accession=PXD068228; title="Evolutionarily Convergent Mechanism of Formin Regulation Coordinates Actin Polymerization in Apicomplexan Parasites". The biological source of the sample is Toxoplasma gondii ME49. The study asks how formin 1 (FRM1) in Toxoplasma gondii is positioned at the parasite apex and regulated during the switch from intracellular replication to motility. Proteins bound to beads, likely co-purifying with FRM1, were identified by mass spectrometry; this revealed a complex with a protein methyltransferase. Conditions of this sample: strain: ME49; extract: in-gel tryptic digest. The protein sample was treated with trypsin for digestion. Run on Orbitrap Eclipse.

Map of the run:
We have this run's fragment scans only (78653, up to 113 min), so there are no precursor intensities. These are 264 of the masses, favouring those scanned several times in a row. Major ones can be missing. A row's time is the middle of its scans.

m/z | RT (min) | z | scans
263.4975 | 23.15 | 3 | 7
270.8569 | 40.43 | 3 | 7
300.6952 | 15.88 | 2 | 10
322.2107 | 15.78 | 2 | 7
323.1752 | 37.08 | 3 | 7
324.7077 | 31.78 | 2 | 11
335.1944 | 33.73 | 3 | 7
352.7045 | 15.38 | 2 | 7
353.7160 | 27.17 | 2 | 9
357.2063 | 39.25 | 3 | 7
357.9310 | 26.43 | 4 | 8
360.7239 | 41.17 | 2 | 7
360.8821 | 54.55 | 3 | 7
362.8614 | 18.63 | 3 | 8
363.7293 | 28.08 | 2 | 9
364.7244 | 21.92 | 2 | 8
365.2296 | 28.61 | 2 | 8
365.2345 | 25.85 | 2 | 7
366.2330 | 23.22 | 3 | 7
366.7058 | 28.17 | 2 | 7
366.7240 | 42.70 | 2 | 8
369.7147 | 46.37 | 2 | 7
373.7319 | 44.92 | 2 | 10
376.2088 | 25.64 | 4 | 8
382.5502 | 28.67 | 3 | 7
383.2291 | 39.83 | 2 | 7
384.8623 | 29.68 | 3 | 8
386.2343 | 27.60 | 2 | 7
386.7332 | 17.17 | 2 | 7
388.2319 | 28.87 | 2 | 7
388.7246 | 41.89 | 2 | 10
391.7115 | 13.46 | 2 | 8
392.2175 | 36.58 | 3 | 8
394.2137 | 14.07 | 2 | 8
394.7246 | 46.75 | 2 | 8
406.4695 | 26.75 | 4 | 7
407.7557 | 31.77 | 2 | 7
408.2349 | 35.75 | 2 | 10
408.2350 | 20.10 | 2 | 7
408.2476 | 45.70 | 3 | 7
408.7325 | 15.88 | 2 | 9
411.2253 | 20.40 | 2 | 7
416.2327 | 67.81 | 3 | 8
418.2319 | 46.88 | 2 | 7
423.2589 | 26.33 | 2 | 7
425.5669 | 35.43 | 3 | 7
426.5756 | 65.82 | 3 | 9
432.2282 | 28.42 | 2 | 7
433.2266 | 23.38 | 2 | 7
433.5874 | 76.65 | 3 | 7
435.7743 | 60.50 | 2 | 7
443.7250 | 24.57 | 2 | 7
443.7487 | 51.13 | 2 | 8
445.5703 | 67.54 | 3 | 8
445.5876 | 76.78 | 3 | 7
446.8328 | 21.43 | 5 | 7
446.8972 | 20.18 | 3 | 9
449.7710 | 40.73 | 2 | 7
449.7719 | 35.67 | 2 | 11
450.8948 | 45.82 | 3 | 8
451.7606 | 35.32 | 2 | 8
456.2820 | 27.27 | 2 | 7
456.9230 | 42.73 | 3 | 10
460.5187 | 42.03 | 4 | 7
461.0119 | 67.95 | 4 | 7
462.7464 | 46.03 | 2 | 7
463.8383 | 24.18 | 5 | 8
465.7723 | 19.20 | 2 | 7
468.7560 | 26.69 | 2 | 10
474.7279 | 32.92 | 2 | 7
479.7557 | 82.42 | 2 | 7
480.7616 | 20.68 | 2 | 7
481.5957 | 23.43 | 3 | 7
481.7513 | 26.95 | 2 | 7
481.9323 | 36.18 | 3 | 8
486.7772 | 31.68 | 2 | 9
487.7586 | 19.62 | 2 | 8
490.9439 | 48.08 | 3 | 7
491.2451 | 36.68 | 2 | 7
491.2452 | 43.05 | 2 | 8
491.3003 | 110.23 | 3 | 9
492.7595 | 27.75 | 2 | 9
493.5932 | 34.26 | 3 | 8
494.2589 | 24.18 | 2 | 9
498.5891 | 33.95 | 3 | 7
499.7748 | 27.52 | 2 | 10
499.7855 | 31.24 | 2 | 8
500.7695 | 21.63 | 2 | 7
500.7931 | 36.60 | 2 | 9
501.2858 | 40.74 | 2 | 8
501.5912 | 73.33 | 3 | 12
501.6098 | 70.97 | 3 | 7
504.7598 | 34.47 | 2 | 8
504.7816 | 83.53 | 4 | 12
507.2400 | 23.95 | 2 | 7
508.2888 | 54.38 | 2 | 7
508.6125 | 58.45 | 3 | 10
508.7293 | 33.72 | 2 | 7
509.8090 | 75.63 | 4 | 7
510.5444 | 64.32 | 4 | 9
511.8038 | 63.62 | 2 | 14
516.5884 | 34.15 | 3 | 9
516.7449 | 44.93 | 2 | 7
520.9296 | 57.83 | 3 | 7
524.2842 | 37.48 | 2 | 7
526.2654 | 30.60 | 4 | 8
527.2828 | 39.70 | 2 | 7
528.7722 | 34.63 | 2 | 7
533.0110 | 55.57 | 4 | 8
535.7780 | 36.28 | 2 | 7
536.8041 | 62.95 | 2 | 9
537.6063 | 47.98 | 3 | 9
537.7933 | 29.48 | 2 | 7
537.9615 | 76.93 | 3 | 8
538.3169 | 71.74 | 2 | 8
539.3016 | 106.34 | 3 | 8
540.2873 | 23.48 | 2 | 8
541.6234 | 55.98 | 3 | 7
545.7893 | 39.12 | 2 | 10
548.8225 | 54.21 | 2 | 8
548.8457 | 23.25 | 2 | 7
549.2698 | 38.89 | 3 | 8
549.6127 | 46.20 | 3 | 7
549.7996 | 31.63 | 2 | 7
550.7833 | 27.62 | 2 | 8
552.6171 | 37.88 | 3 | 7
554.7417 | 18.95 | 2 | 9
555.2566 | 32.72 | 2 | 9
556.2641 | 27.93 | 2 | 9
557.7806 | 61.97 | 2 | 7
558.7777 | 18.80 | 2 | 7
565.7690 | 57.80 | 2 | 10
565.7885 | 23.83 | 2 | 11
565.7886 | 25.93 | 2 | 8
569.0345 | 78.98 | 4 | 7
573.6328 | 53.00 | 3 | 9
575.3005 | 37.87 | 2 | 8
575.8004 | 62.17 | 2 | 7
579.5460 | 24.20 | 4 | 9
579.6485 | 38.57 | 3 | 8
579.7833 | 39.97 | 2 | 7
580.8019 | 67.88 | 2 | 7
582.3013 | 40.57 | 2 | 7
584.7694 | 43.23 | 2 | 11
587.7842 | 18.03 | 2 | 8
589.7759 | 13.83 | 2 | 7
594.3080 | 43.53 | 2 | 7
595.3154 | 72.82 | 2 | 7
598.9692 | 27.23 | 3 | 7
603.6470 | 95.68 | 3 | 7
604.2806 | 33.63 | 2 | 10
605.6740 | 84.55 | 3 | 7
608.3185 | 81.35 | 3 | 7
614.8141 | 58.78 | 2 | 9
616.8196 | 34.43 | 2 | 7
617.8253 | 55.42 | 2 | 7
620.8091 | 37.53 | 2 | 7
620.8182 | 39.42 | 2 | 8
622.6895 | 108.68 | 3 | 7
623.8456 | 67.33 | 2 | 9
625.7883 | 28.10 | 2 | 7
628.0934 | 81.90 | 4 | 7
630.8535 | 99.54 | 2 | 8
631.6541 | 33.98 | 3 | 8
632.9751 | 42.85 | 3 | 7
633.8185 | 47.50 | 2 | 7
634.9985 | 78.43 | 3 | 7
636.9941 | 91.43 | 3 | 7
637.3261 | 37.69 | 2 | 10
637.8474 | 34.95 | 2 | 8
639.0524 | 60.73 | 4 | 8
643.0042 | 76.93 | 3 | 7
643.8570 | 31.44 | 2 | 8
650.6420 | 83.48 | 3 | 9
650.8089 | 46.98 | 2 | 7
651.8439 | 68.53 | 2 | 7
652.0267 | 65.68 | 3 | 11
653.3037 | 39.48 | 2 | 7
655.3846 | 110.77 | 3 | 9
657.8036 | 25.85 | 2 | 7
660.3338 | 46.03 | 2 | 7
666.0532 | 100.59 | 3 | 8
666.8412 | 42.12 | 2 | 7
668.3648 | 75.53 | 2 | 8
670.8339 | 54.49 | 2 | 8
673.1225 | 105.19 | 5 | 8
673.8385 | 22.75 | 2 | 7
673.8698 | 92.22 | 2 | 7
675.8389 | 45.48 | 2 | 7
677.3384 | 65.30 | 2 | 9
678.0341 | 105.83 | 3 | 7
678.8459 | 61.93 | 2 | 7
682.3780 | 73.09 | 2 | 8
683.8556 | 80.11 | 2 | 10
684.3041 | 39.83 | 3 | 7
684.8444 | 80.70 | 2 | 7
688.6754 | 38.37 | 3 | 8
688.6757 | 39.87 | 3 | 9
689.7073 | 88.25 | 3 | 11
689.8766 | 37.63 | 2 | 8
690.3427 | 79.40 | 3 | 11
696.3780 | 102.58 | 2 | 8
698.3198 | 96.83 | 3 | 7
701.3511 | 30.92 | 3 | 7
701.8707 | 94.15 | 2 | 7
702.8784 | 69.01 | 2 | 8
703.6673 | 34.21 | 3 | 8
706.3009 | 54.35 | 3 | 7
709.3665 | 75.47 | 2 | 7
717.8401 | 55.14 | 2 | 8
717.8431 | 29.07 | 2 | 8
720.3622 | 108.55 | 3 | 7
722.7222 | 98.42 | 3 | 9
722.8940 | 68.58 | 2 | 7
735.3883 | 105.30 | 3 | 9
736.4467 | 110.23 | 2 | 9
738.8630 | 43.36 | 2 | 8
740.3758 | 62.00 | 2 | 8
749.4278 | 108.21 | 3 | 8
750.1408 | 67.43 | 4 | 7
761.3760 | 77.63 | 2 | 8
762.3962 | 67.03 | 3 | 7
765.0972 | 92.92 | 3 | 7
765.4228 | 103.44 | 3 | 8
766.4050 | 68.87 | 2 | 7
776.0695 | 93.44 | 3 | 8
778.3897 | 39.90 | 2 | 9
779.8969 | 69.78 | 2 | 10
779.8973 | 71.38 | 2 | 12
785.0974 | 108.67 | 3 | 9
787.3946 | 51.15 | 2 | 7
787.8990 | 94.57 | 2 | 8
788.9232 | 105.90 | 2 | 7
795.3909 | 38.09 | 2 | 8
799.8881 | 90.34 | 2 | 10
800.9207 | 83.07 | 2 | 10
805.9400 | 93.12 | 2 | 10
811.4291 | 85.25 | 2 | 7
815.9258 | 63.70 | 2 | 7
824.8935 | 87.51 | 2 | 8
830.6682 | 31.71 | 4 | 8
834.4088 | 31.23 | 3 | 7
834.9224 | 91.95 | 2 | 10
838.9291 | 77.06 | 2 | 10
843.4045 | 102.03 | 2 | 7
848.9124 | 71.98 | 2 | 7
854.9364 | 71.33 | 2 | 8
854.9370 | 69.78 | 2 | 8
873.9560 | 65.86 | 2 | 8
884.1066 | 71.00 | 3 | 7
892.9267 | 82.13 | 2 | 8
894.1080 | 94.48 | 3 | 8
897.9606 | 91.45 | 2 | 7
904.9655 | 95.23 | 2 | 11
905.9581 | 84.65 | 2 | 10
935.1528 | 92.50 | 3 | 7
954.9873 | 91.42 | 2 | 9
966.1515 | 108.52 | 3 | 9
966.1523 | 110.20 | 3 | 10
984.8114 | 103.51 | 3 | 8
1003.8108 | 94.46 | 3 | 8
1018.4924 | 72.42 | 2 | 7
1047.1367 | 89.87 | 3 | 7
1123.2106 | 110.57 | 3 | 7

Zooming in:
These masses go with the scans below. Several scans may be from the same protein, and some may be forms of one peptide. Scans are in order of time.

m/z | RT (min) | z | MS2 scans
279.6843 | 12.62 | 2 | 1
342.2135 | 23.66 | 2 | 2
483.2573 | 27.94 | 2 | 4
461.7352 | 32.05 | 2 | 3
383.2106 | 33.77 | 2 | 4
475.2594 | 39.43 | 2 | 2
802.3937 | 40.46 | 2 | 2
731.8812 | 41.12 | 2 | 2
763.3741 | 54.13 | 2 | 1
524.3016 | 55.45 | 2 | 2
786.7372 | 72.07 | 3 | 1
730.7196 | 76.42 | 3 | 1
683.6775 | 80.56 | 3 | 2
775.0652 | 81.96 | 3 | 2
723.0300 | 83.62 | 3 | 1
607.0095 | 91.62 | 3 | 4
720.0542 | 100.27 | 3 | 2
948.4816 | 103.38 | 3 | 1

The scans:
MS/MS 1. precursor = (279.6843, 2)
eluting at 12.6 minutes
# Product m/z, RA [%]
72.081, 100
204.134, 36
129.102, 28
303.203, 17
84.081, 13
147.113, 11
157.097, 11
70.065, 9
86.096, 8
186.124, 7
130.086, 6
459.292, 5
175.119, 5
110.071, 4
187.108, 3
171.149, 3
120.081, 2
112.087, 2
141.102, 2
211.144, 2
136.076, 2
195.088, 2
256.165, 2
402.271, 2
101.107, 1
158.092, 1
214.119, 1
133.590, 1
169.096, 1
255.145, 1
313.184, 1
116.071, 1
Peak assignments: none
Proposed peptide: unidentified

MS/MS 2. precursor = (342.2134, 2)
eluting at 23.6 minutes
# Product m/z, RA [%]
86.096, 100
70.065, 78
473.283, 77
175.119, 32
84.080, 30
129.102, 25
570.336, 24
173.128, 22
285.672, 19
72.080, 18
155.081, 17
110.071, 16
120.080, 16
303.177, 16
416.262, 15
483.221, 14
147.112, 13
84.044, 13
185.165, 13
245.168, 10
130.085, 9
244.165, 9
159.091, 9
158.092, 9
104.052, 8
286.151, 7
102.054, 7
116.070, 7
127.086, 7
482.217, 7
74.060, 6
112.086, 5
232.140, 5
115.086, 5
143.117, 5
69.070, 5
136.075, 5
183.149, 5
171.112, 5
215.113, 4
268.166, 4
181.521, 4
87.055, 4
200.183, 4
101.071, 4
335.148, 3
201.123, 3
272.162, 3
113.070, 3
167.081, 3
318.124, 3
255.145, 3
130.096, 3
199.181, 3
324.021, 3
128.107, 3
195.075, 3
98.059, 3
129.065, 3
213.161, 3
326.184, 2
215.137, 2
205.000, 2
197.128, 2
Peak assignments: {"86.096": "imm. L/I", "70.065": "imm. P", "473.283": "y5", "175.119": "y1", "570.336": "y6", "285.672": "y6 2+", "155.081": "PG internal", "303.177": "y3", "416.262": "y4", "158.092": "y1-NH3", "286.151": "y3-NH3", "127.086": "PG-CO internal", "112.086": "imm. R-NH3", "232.140": "y2", "143.117": "GI-CO internal", "183.149": "a2", "171.112": "GI internal", "215.113": "y2-NH3", "268.166": "b3", "101.071": "AG-CO internal", "129.065": "AG internal"}
Proposed peptide: IPGIAGR
Conf.: very likely, 95%
Other contenders: -
Protein: WD-40 repeat protein (TGME49_234610, S8EWL0)

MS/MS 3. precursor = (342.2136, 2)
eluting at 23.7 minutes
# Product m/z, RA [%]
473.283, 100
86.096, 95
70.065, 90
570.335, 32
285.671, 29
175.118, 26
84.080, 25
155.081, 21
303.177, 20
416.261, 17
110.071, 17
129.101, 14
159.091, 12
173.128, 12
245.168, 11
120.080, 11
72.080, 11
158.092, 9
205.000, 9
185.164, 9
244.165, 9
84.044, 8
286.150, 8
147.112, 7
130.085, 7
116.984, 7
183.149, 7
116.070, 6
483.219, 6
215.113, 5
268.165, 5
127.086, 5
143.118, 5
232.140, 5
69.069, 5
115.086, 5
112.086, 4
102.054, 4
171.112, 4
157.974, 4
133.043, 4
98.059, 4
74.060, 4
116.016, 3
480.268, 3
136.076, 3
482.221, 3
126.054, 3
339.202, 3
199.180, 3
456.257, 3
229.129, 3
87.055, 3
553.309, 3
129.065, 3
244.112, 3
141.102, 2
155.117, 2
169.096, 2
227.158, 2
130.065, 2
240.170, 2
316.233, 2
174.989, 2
Same precursor as scan 2 and at about the same time. The peaks in common include that scan's b3, y1, y2, y3, y4, y5, y6 and y6 2+.
Peak assignments: {"473.283": "y5", "86.096": "imm. L/I", "70.065": "imm. P", "570.335": "y6", "285.671": "y6 2+", "175.118": "y1", "155.081": "PG internal", "303.177": "y3", "416.261": "y4", "158.092": "y1-NH3", "286.150": "y3-NH3", "183.149": "a2", "215.113": "y2-NH3", "268.165": "b3", "127.086": "PG-CO internal", "143.118": "GI-CO internal", "232.140": "y2", "112.086": "imm. R-NH3", "171.112": "GI internal", "339.202": "PGIA internal", "456.257": "y5-NH3", "553.309": "y6-NH3", "129.065": "AG internal", "240.170": "a3"}
Proposed peptide: IPGIAGR
Conf.: very likely, 95%
Other contenders: -
Protein: WD-40 repeat protein (TGME49_234610, S8EWL0)

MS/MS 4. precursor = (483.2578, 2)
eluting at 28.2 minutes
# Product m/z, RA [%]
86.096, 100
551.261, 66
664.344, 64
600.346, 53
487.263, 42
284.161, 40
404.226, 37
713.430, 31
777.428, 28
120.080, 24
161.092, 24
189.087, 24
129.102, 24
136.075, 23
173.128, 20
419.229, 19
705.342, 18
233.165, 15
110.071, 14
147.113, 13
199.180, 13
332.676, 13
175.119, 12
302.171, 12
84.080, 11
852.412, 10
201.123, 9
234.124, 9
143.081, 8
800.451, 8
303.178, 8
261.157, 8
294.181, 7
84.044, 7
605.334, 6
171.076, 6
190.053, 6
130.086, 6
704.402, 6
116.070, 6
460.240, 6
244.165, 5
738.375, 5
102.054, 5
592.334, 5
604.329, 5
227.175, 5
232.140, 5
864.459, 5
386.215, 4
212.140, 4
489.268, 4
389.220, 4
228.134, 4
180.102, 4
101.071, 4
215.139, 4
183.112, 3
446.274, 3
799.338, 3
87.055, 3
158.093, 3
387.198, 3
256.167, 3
Peak assignments: {"86.096": "imm. L/I", "551.261": "y5", "664.344": "y6", "600.346": "y6-CH4SO", "487.263": "y5-CH4SO", "284.161": "b3-H2O", "404.226": "y4", "713.430": "y7-CH4SO", "777.428": "y7", "161.092": "a2", "189.087": "b2", "173.128": "SL-CO internal", "199.180": "LL-CO internal", "332.676": "y6 2+", "175.119": "y1", "302.171": "b3", "201.123": "SL internal", "303.178": "y3", "171.076": "b2-H2O", "227.175": "LL internal", "232.140": "y2", "864.459": "y8", "386.215": "y4-H2O", "389.220": "y7 2+", "183.112": "SL-H2O internal", "158.093": "y1-NH3", "387.198": "y4-NH3"}
Proposed peptide: TSLLM(ox)TAGR
Conf.: near certain, 99%
Other contenders: -
Protein: WD-40 repeat protein (TGME49_234610, S8EWL0)

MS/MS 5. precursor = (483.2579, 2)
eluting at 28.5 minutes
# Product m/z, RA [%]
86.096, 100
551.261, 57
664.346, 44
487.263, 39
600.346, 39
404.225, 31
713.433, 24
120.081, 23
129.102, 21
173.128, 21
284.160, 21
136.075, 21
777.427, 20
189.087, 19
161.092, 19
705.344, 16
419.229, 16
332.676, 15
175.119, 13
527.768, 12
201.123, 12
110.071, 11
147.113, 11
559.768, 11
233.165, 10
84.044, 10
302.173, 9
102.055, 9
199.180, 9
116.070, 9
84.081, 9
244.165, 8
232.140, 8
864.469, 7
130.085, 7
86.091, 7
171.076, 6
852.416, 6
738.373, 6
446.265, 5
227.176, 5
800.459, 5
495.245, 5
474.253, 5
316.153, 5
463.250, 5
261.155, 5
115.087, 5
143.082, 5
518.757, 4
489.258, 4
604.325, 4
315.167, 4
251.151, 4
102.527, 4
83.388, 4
Same precursor as scan 4 and at about the same time. The peaks in common include that scan's y1, y2, y4, y5, y6, y6 2+, y7 and y8.
Peak assignments: {"86.096": "imm. L/I", "551.261": "y5", "664.346": "y6", "487.263": "y5-CH4SO", "600.346": "y6-CH4SO", "404.225": "y4", "713.433": "y7-CH4SO", "173.128": "SL-CO internal", "284.160": "b3-H2O", "777.427": "y7", "189.087": "b2", "161.092": "a2", "332.676": "y6 2+", "175.119": "y1", "201.123": "SL internal", "302.173": "b3", "199.180": "LL-CO internal", "232.140": "y2", "864.469": "y8", "171.076": "b2-H2O", "227.176": "LL internal", "800.459": "y8-CH4SO", "474.253": "prec-H2O 2+"}
Proposed peptide: TSLLM(ox)TAGR
Conf.: near certain, 99%
Other contenders: -
Protein: WD-40 repeat protein (TGME49_234610, S8EWL0)

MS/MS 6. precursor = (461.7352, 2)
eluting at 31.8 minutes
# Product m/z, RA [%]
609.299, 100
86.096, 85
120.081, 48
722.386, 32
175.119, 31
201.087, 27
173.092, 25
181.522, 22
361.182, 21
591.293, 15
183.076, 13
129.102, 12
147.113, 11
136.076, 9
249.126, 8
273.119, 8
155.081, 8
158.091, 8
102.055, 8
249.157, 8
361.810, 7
Peak assignments: {"609.299": "y5", "86.096": "imm. L/I", "120.081": "imm. F", "722.386": "y6", "175.119": "y1", "201.087": "b2", "173.092": "a2", "361.182": "y3", "591.293": "y5-H2O", "183.076": "b2-H2O", "273.119": "y2-NH3", "158.091": "y1-NH3", "102.055": "a1"}
Proposed peptide: EAIFTADR
Conf.: near certain, 99%
Other contenders: -
Protein: WD-40 repeat protein (TGME49_234610, S8EWL0)

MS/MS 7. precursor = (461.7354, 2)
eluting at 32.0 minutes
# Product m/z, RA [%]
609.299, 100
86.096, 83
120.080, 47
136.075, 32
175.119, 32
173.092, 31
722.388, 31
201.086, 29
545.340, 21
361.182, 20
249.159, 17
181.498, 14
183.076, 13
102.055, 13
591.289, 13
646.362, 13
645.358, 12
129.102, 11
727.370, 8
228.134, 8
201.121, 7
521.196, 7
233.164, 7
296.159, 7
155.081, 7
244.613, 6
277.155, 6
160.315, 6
Same precursor as scan 6 and at about the same time. Recurring here: scan 6's b2, y1, y3, y5 and y6.
Peak assignments: {"609.299": "y5", "86.096": "imm. L/I", "120.080": "imm. F", "175.119": "y1", "173.092": "a2", "722.388": "y6", "201.086": "b2", "361.182": "y3", "183.076": "b2-H2O", "102.055": "a1", "591.289": "y5-H2O", "296.159": "b3-H2O"}
Proposed peptide: EAIFTADR
Conf.: near certain, 99%
Other contenders: -
Protein: WD-40 repeat protein (TGME49_234610, S8EWL0)

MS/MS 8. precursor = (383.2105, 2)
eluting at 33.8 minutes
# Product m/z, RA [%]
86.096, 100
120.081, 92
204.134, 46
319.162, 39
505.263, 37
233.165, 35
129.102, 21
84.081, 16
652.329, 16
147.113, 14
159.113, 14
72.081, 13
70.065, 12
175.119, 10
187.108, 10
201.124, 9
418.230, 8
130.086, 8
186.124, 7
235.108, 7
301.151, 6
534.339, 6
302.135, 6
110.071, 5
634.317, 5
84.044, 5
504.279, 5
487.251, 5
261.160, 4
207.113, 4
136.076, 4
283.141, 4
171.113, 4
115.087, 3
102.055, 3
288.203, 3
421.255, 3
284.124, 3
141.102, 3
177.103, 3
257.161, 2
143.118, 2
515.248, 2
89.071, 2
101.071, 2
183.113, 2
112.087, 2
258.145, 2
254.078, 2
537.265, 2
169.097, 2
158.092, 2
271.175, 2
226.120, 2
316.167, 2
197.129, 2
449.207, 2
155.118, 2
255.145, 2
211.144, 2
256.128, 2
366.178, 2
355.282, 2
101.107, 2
Peak assignments: {"86.096": "imm. L/I", "120.081": "imm. F", "204.134": "y2", "319.162": "y3", "505.263": "y5", "233.165": "a2", "129.102": "y1-H2O", "84.081": "imm. K-NH3", "652.329": "y6", "147.113": "y1", "72.081": "imm. V", "187.108": "y2-NH3", "418.230": "y4", "130.086": "y1-NH3", "186.124": "y2-H2O", "235.108": "FS internal", "301.151": "y3-H2O", "302.135": "y3-NH3", "634.317": "y6-H2O", "487.251": "y5-H2O", "261.160": "b2", "207.113": "FS-CO internal", "449.207": "FSVD internal", "101.107": "imm. K"}
Proposed peptide: LFSVDGK
Conf.: near certain, 99%
Other contenders: -
Protein: WD-40 repeat protein (TGME49_234610, S8EWL0)

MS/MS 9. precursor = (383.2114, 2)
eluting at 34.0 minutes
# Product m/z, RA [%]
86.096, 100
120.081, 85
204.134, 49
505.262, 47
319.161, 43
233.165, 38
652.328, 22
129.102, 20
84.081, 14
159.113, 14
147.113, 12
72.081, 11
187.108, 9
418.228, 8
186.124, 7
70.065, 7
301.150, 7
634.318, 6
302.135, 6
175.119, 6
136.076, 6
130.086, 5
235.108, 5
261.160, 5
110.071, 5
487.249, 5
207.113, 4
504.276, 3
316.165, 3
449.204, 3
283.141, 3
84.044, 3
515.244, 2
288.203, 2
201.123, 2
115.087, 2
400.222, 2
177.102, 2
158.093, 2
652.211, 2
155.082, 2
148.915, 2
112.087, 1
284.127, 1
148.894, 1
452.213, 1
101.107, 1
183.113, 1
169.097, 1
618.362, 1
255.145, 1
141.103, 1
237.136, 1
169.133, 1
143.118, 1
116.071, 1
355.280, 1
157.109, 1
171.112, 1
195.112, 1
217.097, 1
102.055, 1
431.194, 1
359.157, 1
Same precursor as scan 8 and at about the same time. Shared peaks include that scan's b2, y1, y2, y3, y4, y5 and y6.
Peak assignments: {"86.096": "imm. L/I", "120.081": "imm. F", "204.134": "y2", "505.262": "y5", "319.161": "y3", "233.165": "a2", "652.328": "y6", "129.102": "y1-H2O", "84.081": "imm. K-NH3", "147.113": "y1", "72.081": "imm. V", "187.108": "y2-NH3", "418.228": "y4", "186.124": "y2-H2O", "301.150": "y3-H2O", "634.318": "y6-H2O", "302.135": "y3-NH3", "130.086": "y1-NH3", "235.108": "FS internal", "261.160": "b2", "487.249": "y5-H2O", "207.113": "FS-CO internal", "449.204": "FSVD internal", "400.222": "y4-H2O", "101.107": "imm. K", "217.097": "FS-H2O internal", "359.157": "SVDG internal"}
Proposed peptide: LFSVDGK
Conf.: near certain, 99%
Other contenders: -
Protein: WD-40 repeat protein (TGME49_234610, S8EWL0)

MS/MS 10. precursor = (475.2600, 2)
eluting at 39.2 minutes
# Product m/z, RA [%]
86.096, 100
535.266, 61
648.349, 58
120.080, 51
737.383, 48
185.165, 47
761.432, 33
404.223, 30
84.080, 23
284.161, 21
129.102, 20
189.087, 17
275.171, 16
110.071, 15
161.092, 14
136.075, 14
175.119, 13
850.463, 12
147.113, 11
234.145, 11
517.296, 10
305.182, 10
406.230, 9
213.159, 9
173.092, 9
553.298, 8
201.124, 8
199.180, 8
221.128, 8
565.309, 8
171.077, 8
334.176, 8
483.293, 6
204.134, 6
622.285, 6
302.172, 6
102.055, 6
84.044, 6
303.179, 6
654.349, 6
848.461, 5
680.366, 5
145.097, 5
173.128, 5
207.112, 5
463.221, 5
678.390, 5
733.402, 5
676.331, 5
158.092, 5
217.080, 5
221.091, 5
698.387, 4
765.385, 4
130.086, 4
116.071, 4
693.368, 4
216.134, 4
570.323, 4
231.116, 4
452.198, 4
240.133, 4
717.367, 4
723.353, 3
Against scan 4, the neutral mass is about 16.00 Da lighter. Recurring here: that scan's b2, b3, y1, y3 and y4. Shifted by that mass: that scan's y5 to 535.266, y6 to 648.349, y7 to 761.432, y8 to 848.461.
Peak assignments: {"86.096": "imm. L/I", "535.266": "y5", "648.349": "y6", "761.432": "y7", "404.223": "y4", "284.161": "b3-H2O", "189.087": "b2", "161.092": "a2", "175.119": "y1", "173.092": "TA internal", "201.124": "SL internal", "171.077": "b2-H2O", "302.172": "b3", "303.179": "y3", "848.461": "y8", "145.097": "TA-CO internal", "173.128": "SL-CO internal", "158.092": "y1-NH3"}
Proposed peptide: TSLLMTAGR
Conf.: near certain, 99%
Other contenders: -
Protein: WD-40 repeat protein (TGME49_234610, S8EWL0)

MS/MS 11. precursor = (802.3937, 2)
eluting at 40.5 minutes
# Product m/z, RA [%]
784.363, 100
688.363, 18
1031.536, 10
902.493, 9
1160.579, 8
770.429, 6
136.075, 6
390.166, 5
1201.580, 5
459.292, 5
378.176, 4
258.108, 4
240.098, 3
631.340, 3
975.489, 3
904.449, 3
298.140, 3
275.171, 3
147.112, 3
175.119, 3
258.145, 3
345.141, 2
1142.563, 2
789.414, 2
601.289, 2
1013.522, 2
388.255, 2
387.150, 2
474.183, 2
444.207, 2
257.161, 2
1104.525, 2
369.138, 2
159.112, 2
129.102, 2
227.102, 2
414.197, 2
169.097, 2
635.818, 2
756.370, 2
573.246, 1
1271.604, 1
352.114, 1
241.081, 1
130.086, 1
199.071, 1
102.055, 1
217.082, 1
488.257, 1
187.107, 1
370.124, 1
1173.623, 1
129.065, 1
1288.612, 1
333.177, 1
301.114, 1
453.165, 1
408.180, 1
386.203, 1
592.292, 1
Peak assignments: {"688.363": "y7", "1031.536": "y10", "902.493": "y9", "1160.579": "y11", "459.292": "y4", "631.340": "y6", "298.140": "b3-H2O", "275.171": "y2", "147.112": "y1", "258.145": "y2-NH3", "345.141": "SEQ internal", "1142.563": "y11-H2O", "1013.522": "y10-H2O", "388.255": "y3", "387.150": "EQE internal", "474.183": "SEQE internal", "444.207": "b4", "257.161": "y2-H2O", "369.138": "EQE-H2O internal", "159.112": "a2", "129.102": "y1-H2O", "169.097": "b2-H2O", "635.818": "y12-H2O 2+", "573.246": "b5", "1271.604": "y12-NH3", "130.086": "y1-NH3", "102.055": "imm. E", "187.107": "b2", "301.114": "GGDA internal"}
Proposed peptide: VSEQEETLGGDALQK
Conf.: near certain, 99%
Other contenders: -
Protein: WD-40 repeat protein (TGME49_234610, S8EWL0)

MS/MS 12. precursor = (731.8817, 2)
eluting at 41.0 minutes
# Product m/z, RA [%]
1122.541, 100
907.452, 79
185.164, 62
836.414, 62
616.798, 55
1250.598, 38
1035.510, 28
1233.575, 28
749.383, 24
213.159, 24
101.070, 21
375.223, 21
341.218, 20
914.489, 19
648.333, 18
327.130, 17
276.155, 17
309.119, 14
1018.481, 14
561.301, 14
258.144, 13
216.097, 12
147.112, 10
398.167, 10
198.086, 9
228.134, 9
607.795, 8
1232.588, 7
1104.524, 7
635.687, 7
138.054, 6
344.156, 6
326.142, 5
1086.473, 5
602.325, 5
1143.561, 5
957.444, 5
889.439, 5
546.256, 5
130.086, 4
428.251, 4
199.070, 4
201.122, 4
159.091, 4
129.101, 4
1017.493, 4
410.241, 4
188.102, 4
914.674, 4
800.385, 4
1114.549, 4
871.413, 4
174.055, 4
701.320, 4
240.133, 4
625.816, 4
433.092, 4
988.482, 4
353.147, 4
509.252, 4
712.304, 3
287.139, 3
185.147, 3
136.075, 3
Peak assignments: {"1122.541": "y10", "907.452": "y8", "185.164": "a2", "836.414": "y7", "616.798": "y11-H2O 2+", "1250.598": "y11", "1035.510": "y9", "1233.575": "y11-NH3", "749.383": "y6", "213.159": "b2", "101.070": "imm. Q", "375.223": "y3", "341.218": "b3", "648.333": "y5", "276.155": "y2", "1018.481": "y9-NH3", "561.301": "y4", "258.144": "y2-H2O", "216.097": "QS internal", "147.112": "y1", "198.086": "QS-H2O internal", "228.134": "VQ internal", "1232.588": "y11-H2O", "1104.524": "y10-H2O", "344.156": "QSQ internal", "889.439": "y8-H2O", "130.086": "y1-NH3", "428.251": "b4", "159.091": "imm. W", "129.101": "y1-H2O", "1017.493": "y9-H2O", "410.241": "b4-H2O", "188.102": "QS-CO internal", "509.252": "y9-H2O 2+"}
Proposed peptide: LVQSQASTSWVEK
Conf.: near certain, 99%
Other contenders: -
Protein: WD-40 repeat protein (TGME49_234610, S8EWL0)

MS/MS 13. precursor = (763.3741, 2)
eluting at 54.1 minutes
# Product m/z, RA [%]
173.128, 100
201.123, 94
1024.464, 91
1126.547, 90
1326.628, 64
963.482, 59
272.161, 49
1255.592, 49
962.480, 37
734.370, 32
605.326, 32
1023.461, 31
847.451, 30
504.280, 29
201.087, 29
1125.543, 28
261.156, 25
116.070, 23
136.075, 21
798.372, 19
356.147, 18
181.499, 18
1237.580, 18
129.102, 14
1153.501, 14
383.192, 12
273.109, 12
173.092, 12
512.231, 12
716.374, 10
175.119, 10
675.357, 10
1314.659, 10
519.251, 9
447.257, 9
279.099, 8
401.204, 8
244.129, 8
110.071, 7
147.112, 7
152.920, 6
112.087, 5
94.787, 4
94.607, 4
Peak assignments: {"173.128": "a2", "201.123": "b2", "272.161": "b3", "962.480": "y9", "734.370": "y7", "605.326": "y6", "847.451": "y8", "504.280": "y5", "201.087": "AE internal", "1125.543": "y10", "261.156": "y2", "136.075": "imm. Y", "129.102": "y1-H2O", "383.192": "b4-H2O", "173.092": "AE-CO internal", "447.257": "y4", "279.099": "YD internal", "401.204": "b4", "244.129": "y2-NH3", "147.112": "y1"}
Proposed peptide: SLAEYDLETGSVNK
Conf.: near certain, 99%
Other contenders: -
Protein: WD-40 repeat protein (TGME49_234610, S8EWL0)

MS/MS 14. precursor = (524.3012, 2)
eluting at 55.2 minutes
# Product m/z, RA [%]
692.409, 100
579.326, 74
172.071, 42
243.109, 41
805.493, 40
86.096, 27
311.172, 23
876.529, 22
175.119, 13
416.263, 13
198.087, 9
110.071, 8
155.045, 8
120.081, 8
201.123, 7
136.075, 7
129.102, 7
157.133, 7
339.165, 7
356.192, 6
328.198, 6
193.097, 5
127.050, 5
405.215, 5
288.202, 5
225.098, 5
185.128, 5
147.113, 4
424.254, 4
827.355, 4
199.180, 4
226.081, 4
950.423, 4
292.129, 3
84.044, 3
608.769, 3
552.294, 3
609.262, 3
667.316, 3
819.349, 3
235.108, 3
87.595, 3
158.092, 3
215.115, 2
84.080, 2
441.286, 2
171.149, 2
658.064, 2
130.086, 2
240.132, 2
Peak assignments: {"692.409": "y5", "579.326": "y4", "172.071": "b2", "243.109": "b3", "805.493": "y6", "86.096": "imm. L/I", "876.529": "y7", "175.119": "y1", "416.263": "y3", "155.045": "b2-NH3", "136.075": "imm. Y", "157.133": "AL-CO internal", "339.165": "b4-NH3", "356.192": "b4", "328.198": "a4", "405.215": "LYQ internal", "288.202": "y2", "225.098": "b3-H2O", "185.128": "AL internal", "226.081": "b3-NH3", "292.129": "YQ internal", "84.044": "imm. Q-NH3", "158.092": "y1-NH3", "215.115": "a3"}
Proposed peptide: GNALLYQIR
Conf.: near certain, 99%
Other contenders: -
Protein: WD-40 repeat protein (TGME49_234610, S8EWL0)

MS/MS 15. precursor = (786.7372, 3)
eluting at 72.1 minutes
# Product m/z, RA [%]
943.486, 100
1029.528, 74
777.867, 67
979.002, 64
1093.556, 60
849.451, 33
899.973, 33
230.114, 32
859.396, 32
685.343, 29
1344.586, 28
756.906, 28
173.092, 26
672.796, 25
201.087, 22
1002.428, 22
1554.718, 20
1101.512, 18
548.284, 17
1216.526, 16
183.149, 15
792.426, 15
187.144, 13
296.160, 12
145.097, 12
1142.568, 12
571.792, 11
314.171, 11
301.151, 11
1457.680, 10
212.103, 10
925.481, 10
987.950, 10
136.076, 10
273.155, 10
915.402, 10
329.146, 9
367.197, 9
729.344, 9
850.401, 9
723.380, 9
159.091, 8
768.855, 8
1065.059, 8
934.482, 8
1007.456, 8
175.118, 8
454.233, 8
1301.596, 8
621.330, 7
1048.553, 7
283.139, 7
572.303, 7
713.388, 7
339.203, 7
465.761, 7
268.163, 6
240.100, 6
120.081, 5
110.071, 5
Peak assignments: {"943.486": "y17 2+", "1029.528": "y19 2+", "979.002": "y18 2+", "1093.556": "y21 2+", "849.451": "y15 2+", "899.973": "y16 2+", "230.114": "b3", "756.906": "y13 2+", "173.092": "b2", "792.426": "y14 2+", "145.097": "a2", "1142.568": "y9", "571.792": "y9 2+", "301.151": "b4", "212.103": "b3-H2O", "273.155": "a4", "915.402": "b11-H2O", "1065.059": "y20 2+", "934.482": "y17-H2O 2+", "175.118": "y1", "621.330": "y10 2+", "283.139": "b4-H2O", "713.388": "y12 2+", "465.761": "y7 2+"}
Proposed peptide: TAGATASTNASAIVPDEVRELER
Conf.: near certain, 99%
Other contenders: -
Protein: WD-40 repeat protein (TGME49_234610, S8EWL0)
Likely co-fragmented peptide: EALAEQYPIGADVSDDHPEFR (3+, m/z 787.03): b2 201.087, b3 314.171, y4 548.284, y5 685.343, y8 1002.428, y10 1216.526, y12 1344.586, y14 1554.718

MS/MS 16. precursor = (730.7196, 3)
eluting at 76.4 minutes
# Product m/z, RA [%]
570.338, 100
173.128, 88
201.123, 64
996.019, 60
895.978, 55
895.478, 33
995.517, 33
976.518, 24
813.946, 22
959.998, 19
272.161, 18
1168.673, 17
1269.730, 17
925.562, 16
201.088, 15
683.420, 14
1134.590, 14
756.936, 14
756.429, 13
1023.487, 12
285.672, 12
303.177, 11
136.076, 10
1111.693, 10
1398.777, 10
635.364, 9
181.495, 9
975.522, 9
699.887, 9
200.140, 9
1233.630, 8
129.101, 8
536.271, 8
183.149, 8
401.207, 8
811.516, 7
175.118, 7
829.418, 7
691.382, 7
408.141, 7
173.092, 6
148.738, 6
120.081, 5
Against scan 13, the neutral mass is about 664.40 Da heavier. Recurring here: that scan's b2, b3 and b4. Shifted by that mass: scan 13's y1 to 811.516 (y8 here), y2 to 925.562 (y9 here), y5 to 1168.673 (y12 here), y6 to 1269.730 (y13 here), y7 to 1398.777 (y14 here).
Peak assignments: {"570.338": "y6", "173.128": "a2", "201.123": "b2", "996.019": "y19 2+ isotope", "895.978": "y17 2+ isotope", "895.478": "y17 2+", "995.517": "y19 2+", "813.946": "y16 2+", "959.998": "y18 2+", "272.161": "b3", "1168.673": "y12", "1269.730": "y13", "925.562": "y9", "201.088": "AE internal", "683.420": "y7", "756.936": "y15 2+ isotope", "756.429": "y15 2+", "285.672": "y6 2+", "303.177": "y3", "136.076": "imm. Y", "1398.777": "y14", "635.364": "y13 2+", "699.887": "y14 2+", "401.207": "b4", "811.516": "y8", "175.118": "y1", "691.382": "y14-NH3 2+", "408.141": "EYD internal", "173.092": "AE-CO internal"}
Proposed peptide: SLAEYDLETGSVNKIPGIAGR
Conf.: near certain, 99%
Other contenders: -
Protein: WD-40 repeat protein (TGME49_234610, S8EWL0)

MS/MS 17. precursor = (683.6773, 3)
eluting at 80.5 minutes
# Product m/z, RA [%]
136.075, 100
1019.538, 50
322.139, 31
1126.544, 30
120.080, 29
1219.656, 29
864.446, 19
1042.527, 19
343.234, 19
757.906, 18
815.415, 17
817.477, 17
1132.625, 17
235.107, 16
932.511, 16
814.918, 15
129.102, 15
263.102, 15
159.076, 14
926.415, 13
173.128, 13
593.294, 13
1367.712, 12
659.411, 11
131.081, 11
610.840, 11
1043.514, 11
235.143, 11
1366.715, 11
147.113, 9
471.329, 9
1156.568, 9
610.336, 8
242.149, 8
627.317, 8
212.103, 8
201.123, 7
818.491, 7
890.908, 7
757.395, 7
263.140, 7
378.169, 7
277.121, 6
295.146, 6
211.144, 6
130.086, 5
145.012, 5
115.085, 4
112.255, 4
Peak assignments: {"136.075": "imm. Y", "1019.538": "y10", "322.139": "b3", "120.080": "imm. F", "1219.656": "y12", "864.446": "y16 2+", "343.234": "y3", "815.415": "y15 2+ isotope", "817.477": "y8", "1132.625": "y11", "235.107": "FS internal", "932.511": "y9", "814.918": "y15 2+", "129.102": "y1-H2O", "263.102": "DF internal", "159.076": "b2", "173.128": "SL-CO internal", "1367.712": "y13 isotope", "659.411": "y6", "131.081": "a2", "610.840": "y12 2+ isotope", "235.143": "YV-CO internal", "1366.715": "y13", "147.113": "y1", "471.329": "y4", "610.336": "y12 2+", "201.123": "SL internal", "757.395": "y14 2+", "263.140": "YV internal", "378.169": "YVD internal", "295.146": "FF internal", "130.086": "y1-NH3"}
Proposed peptide: TGYVDFFSLSDSASTKPVK
Conf.: near certain, 99%
Other contenders: -
Protein: WD-40 repeat protein (TGME49_234610, S8EWL0)

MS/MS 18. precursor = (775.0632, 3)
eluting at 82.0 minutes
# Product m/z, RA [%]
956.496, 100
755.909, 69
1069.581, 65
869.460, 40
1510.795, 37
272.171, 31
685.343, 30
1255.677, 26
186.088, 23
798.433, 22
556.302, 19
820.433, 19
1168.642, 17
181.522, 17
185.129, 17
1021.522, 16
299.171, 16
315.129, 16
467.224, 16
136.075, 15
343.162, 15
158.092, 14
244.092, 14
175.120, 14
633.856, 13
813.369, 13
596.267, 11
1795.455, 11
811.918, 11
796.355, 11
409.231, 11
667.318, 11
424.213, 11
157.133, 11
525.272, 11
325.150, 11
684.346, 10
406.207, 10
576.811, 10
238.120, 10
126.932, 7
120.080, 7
Peak assignments: {"956.496": "y8", "755.909": "y14 2+", "1069.581": "y9", "869.460": "y7", "1510.795": "y14", "272.171": "y2", "685.343": "y5", "1255.677": "y11", "186.088": "AN internal", "798.433": "y6", "556.302": "y4", "820.433": "y15 2+", "1168.642": "y10", "185.129": "b2", "299.171": "b3", "315.129": "ANE internal", "467.224": "b5-NH3", "343.162": "PSAS internal", "158.092": "y1-NH3", "244.092": "NE internal", "175.120": "y1", "813.369": "b8", "596.267": "b6-NH3", "811.918": "y15-NH3 2+", "796.355": "b8-NH3", "409.231": "y3", "667.318": "y5-H2O", "157.133": "a2", "120.080": "imm. F"}
Proposed peptide: LANANEAEPSASVISALEFHPR
Conf.: near certain, 99%
Other contenders: -
Protein: WD-40 repeat protein (TGME49_234610, S8EWL0)

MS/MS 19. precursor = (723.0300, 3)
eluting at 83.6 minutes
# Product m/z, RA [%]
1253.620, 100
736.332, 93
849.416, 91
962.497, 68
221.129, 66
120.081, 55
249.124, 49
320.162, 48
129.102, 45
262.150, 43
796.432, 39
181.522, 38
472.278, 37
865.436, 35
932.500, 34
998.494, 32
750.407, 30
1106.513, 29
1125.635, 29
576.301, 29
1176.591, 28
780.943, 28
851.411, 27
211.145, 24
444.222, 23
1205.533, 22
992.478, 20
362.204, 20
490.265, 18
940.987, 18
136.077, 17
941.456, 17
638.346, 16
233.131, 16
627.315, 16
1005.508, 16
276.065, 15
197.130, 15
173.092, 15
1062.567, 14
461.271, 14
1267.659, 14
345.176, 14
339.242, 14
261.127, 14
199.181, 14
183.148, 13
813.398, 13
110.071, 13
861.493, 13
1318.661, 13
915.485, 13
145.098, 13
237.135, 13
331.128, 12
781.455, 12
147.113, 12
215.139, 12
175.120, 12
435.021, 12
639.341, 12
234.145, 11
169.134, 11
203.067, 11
Peak assignments: {"736.332": "y6", "849.416": "y7", "962.497": "y8", "221.129": "a2", "120.081": "imm. F", "249.124": "b2", "320.162": "b3", "129.102": "y1-H2O", "1106.513": "b11", "576.301": "y5", "1176.591": "y10", "362.204": "y3", "173.092": "y3-NH3 2+", "461.271": "y4", "345.176": "y3-NH3", "1318.661": "b13", "331.128": "SQD internal", "147.113": "y1", "234.145": "y2"}
Proposed peptide: TFALASANSQDVLLC(cam)DVQSK
Conf.: near certain, 99%
Other contenders: -
Protein: WD-40 repeat protein (TGME49_234610, S8EWL0)

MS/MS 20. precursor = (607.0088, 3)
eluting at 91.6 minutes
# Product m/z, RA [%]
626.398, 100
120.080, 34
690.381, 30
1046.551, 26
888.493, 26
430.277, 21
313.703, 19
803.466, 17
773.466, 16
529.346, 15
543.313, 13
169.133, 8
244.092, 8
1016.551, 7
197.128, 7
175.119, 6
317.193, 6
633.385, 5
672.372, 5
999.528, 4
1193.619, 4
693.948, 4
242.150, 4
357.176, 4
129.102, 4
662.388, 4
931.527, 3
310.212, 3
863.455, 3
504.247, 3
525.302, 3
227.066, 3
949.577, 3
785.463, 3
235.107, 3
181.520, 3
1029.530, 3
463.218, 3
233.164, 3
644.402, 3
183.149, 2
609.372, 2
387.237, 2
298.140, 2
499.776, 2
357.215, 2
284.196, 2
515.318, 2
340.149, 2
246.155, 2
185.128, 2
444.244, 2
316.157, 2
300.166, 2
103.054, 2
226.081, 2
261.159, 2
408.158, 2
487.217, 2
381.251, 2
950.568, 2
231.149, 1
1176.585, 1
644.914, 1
Peak assignments: {"626.398": "y6", "120.080": "imm. F", "690.381": "b6", "1046.551": "b9", "888.493": "y8", "430.277": "y4", "313.703": "y6 2+", "803.466": "b7", "773.466": "y7", "529.346": "y5", "543.313": "b5", "169.133": "PV-CO internal", "244.092": "QD internal", "1016.551": "y9", "197.128": "PV internal", "175.119": "y1", "317.193": "y3", "672.372": "b6-H2O", "999.528": "y9-NH3", "1193.619": "b10", "242.150": "LQ internal", "357.176": "LQD internal", "662.388": "a6", "931.527": "b8", "310.212": "PVL internal", "504.247": "FLQD internal", "525.302": "b5-H2O", "1029.530": "b9-NH3", "463.218": "ESVF internal", "233.164": "FL-CO internal", "609.372": "y6-NH3", "387.237": "y7 2+", "499.776": "y9-H2O 2+", "357.215": "b3", "284.196": "VLA internal", "515.318": "a5", "246.155": "y2", "185.128": "LA internal", "444.244": "b4", "300.166": "y3-NH3", "261.159": "FL internal", "381.251": "PVLA internal", "1176.585": "b10-NH3"}
Proposed peptide: KVESVFLQDFPVLAAR
Conf.: near certain, 99%
Other contenders: -
Protein: WD-40 repeat protein (TGME49_234610, S8EWL0)

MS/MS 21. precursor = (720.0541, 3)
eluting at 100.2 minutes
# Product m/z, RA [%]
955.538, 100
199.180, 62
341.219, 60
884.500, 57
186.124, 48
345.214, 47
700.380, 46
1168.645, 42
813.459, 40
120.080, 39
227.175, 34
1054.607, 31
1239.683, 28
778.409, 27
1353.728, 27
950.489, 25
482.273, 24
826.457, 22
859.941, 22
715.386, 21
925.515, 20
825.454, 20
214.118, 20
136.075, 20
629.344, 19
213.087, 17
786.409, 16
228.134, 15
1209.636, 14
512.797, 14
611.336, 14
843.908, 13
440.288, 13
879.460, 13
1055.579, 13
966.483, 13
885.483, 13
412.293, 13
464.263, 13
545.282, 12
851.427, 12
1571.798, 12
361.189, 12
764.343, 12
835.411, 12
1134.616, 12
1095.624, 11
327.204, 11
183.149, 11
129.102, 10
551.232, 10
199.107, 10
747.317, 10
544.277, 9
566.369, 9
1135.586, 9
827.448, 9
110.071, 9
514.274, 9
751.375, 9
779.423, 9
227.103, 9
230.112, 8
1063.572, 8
Peak assignments: {"955.538": "y9", "199.180": "a2", "341.219": "b3", "884.500": "y8", "186.124": "NV-CO internal", "345.214": "y3", "700.380": "y6", "1168.645": "y11", "813.459": "y7", "120.080": "imm. F", "227.175": "b2", "1054.607": "y10", "1239.683": "y12", "1353.728": "y13", "482.273": "y4", "859.941": "y16 2+", "214.118": "NV internal", "629.344": "y5", "786.409": "y15 2+", "228.134": "LN internal", "611.336": "y5-H2O", "440.288": "b4", "412.293": "a4", "464.263": "y4-H2O", "851.427": "y16-NH3 2+", "1571.798": "y15", "361.189": "NVF internal", "327.204": "y3-H2O", "129.102": "y1-H2O", "199.107": "PT internal", "110.071": "imm. H"}
Proposed peptide: LLNVFSMNANVAALAFHPTK
Conf.: near certain, 99%
Other contenders: -
Protein: WD-40 repeat protein (TGME49_234610, S8EWL0)

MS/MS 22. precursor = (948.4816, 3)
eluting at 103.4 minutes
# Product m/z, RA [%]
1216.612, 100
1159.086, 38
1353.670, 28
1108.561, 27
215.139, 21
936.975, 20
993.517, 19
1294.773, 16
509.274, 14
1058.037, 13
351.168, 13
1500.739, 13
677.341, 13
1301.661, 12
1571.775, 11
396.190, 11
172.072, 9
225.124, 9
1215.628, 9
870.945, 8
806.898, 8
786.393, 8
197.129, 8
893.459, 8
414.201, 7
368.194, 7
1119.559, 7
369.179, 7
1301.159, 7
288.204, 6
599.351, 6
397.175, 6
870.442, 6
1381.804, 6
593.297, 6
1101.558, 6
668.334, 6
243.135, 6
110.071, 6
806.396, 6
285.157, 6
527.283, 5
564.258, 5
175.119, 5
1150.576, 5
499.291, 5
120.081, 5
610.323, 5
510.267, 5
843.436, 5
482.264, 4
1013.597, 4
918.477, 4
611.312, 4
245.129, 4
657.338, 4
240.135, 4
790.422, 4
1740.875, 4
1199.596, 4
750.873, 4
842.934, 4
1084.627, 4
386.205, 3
Peak assignments: {"1216.612": "y11", "1159.086": "y21 2+", "1353.670": "y12", "1108.561": "y20 2+", "215.139": "a2", "936.975": "y17 2+", "993.517": "y18 2+", "509.274": "b5-H2O", "1058.037": "y19 2+", "1500.739": "y13", "677.341": "y6", "1301.661": "y24 2+ isotope", "1571.775": "y14", "396.190": "b4-H2O", "172.072": "GN internal", "225.124": "b2-H2O", "1215.628": "y22 2+", "786.393": "y14 2+", "893.459": "y16 2+", "414.201": "b4", "1119.559": "y10", "1301.159": "y24 2+", "397.175": "b4-NH3", "1101.558": "y10-H2O", "668.334": "y12-H2O 2+", "243.135": "b2", "110.071": "imm. H", "285.157": "LGN internal", "527.283": "b5", "564.258": "y5", "175.119": "y1", "1150.576": "y21-NH3 2+", "499.291": "a5", "120.081": "imm. F", "610.323": "b6-H2O", "843.436": "y15 2+ isotope", "918.477": "y8", "790.422": "y7", "1199.596": "y11-NH3", "750.873": "y13 2+", "842.934": "y15 2+", "386.205": "a4"}
Proposed peptide: ELGNLTTEISTLAFHPSNQLLC(cam)AASR
Conf.: near certain, 99%
Other contenders: -
Protein: WD-40 repeat protein (TGME49_234610, S8EWL0)

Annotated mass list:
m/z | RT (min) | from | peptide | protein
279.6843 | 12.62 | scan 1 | unknown | -
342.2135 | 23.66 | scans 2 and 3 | IPGIAGR | WD-40 repeat protein (S8EWL0)
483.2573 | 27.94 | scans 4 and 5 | TSLLM(ox)TAGR | WD-40 repeat protein (S8EWL0)
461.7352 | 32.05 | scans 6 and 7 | EAIFTADR | WD-40 repeat protein (S8EWL0)
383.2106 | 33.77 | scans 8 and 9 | LFSVDGK | WD-40 repeat protein (S8EWL0)
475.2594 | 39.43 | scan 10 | TSLLMTAGR | WD-40 repeat protein (S8EWL0)
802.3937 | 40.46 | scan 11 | VSEQEETLGGDALQK | WD-40 repeat protein (S8EWL0)
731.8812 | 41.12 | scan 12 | LVQSQASTSWVEK | WD-40 repeat protein (S8EWL0)
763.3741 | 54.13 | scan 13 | SLAEYDLETGSVNK | WD-40 repeat protein (S8EWL0)
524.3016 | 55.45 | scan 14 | GNALLYQIR | WD-40 repeat protein (S8EWL0)
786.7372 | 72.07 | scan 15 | TAGATASTNASAIVPDEVRELER | WD-40 repeat protein (S8EWL0)
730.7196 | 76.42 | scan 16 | SLAEYDLETGSVNKIPGIAGR | WD-40 repeat protein (S8EWL0)
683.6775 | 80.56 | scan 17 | TGYVDFFSLSDSASTKPVK | WD-40 repeat protein (S8EWL0)
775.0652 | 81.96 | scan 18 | LANANEAEPSASVISALEFHPR | WD-40 repeat protein (S8EWL0)
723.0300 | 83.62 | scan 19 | TFALASANSQDVLLC(cam)DVQSK | WD-40 repeat protein (S8EWL0)
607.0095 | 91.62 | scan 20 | KVESVFLQDFPVLAAR | WD-40 repeat protein (S8EWL0)
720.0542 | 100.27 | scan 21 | LLNVFSMNANVAALAFHPTK | WD-40 repeat protein (S8EWL0)
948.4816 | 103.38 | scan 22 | ELGNLTTEISTLAFHPSNQLLC(cam)AASR | WD-40 repeat protein (S8EWL0)

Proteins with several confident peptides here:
- Scans 2, 3, 4, 5, 6, 7, 8, 9, 10, 11, 12, 13, 14, 15, 16, 17, 18, 19, 20, 21 and 22: 16 peptides of WD-40 repeat protein (TGME49_234610, S8EWL0). These scans cover residues 85-107, 247-261, 270-282, 368-398, 404-410, 414-429, 448-468, 497-516, 518-545, 598-642 and 691-699 of its 702 residues.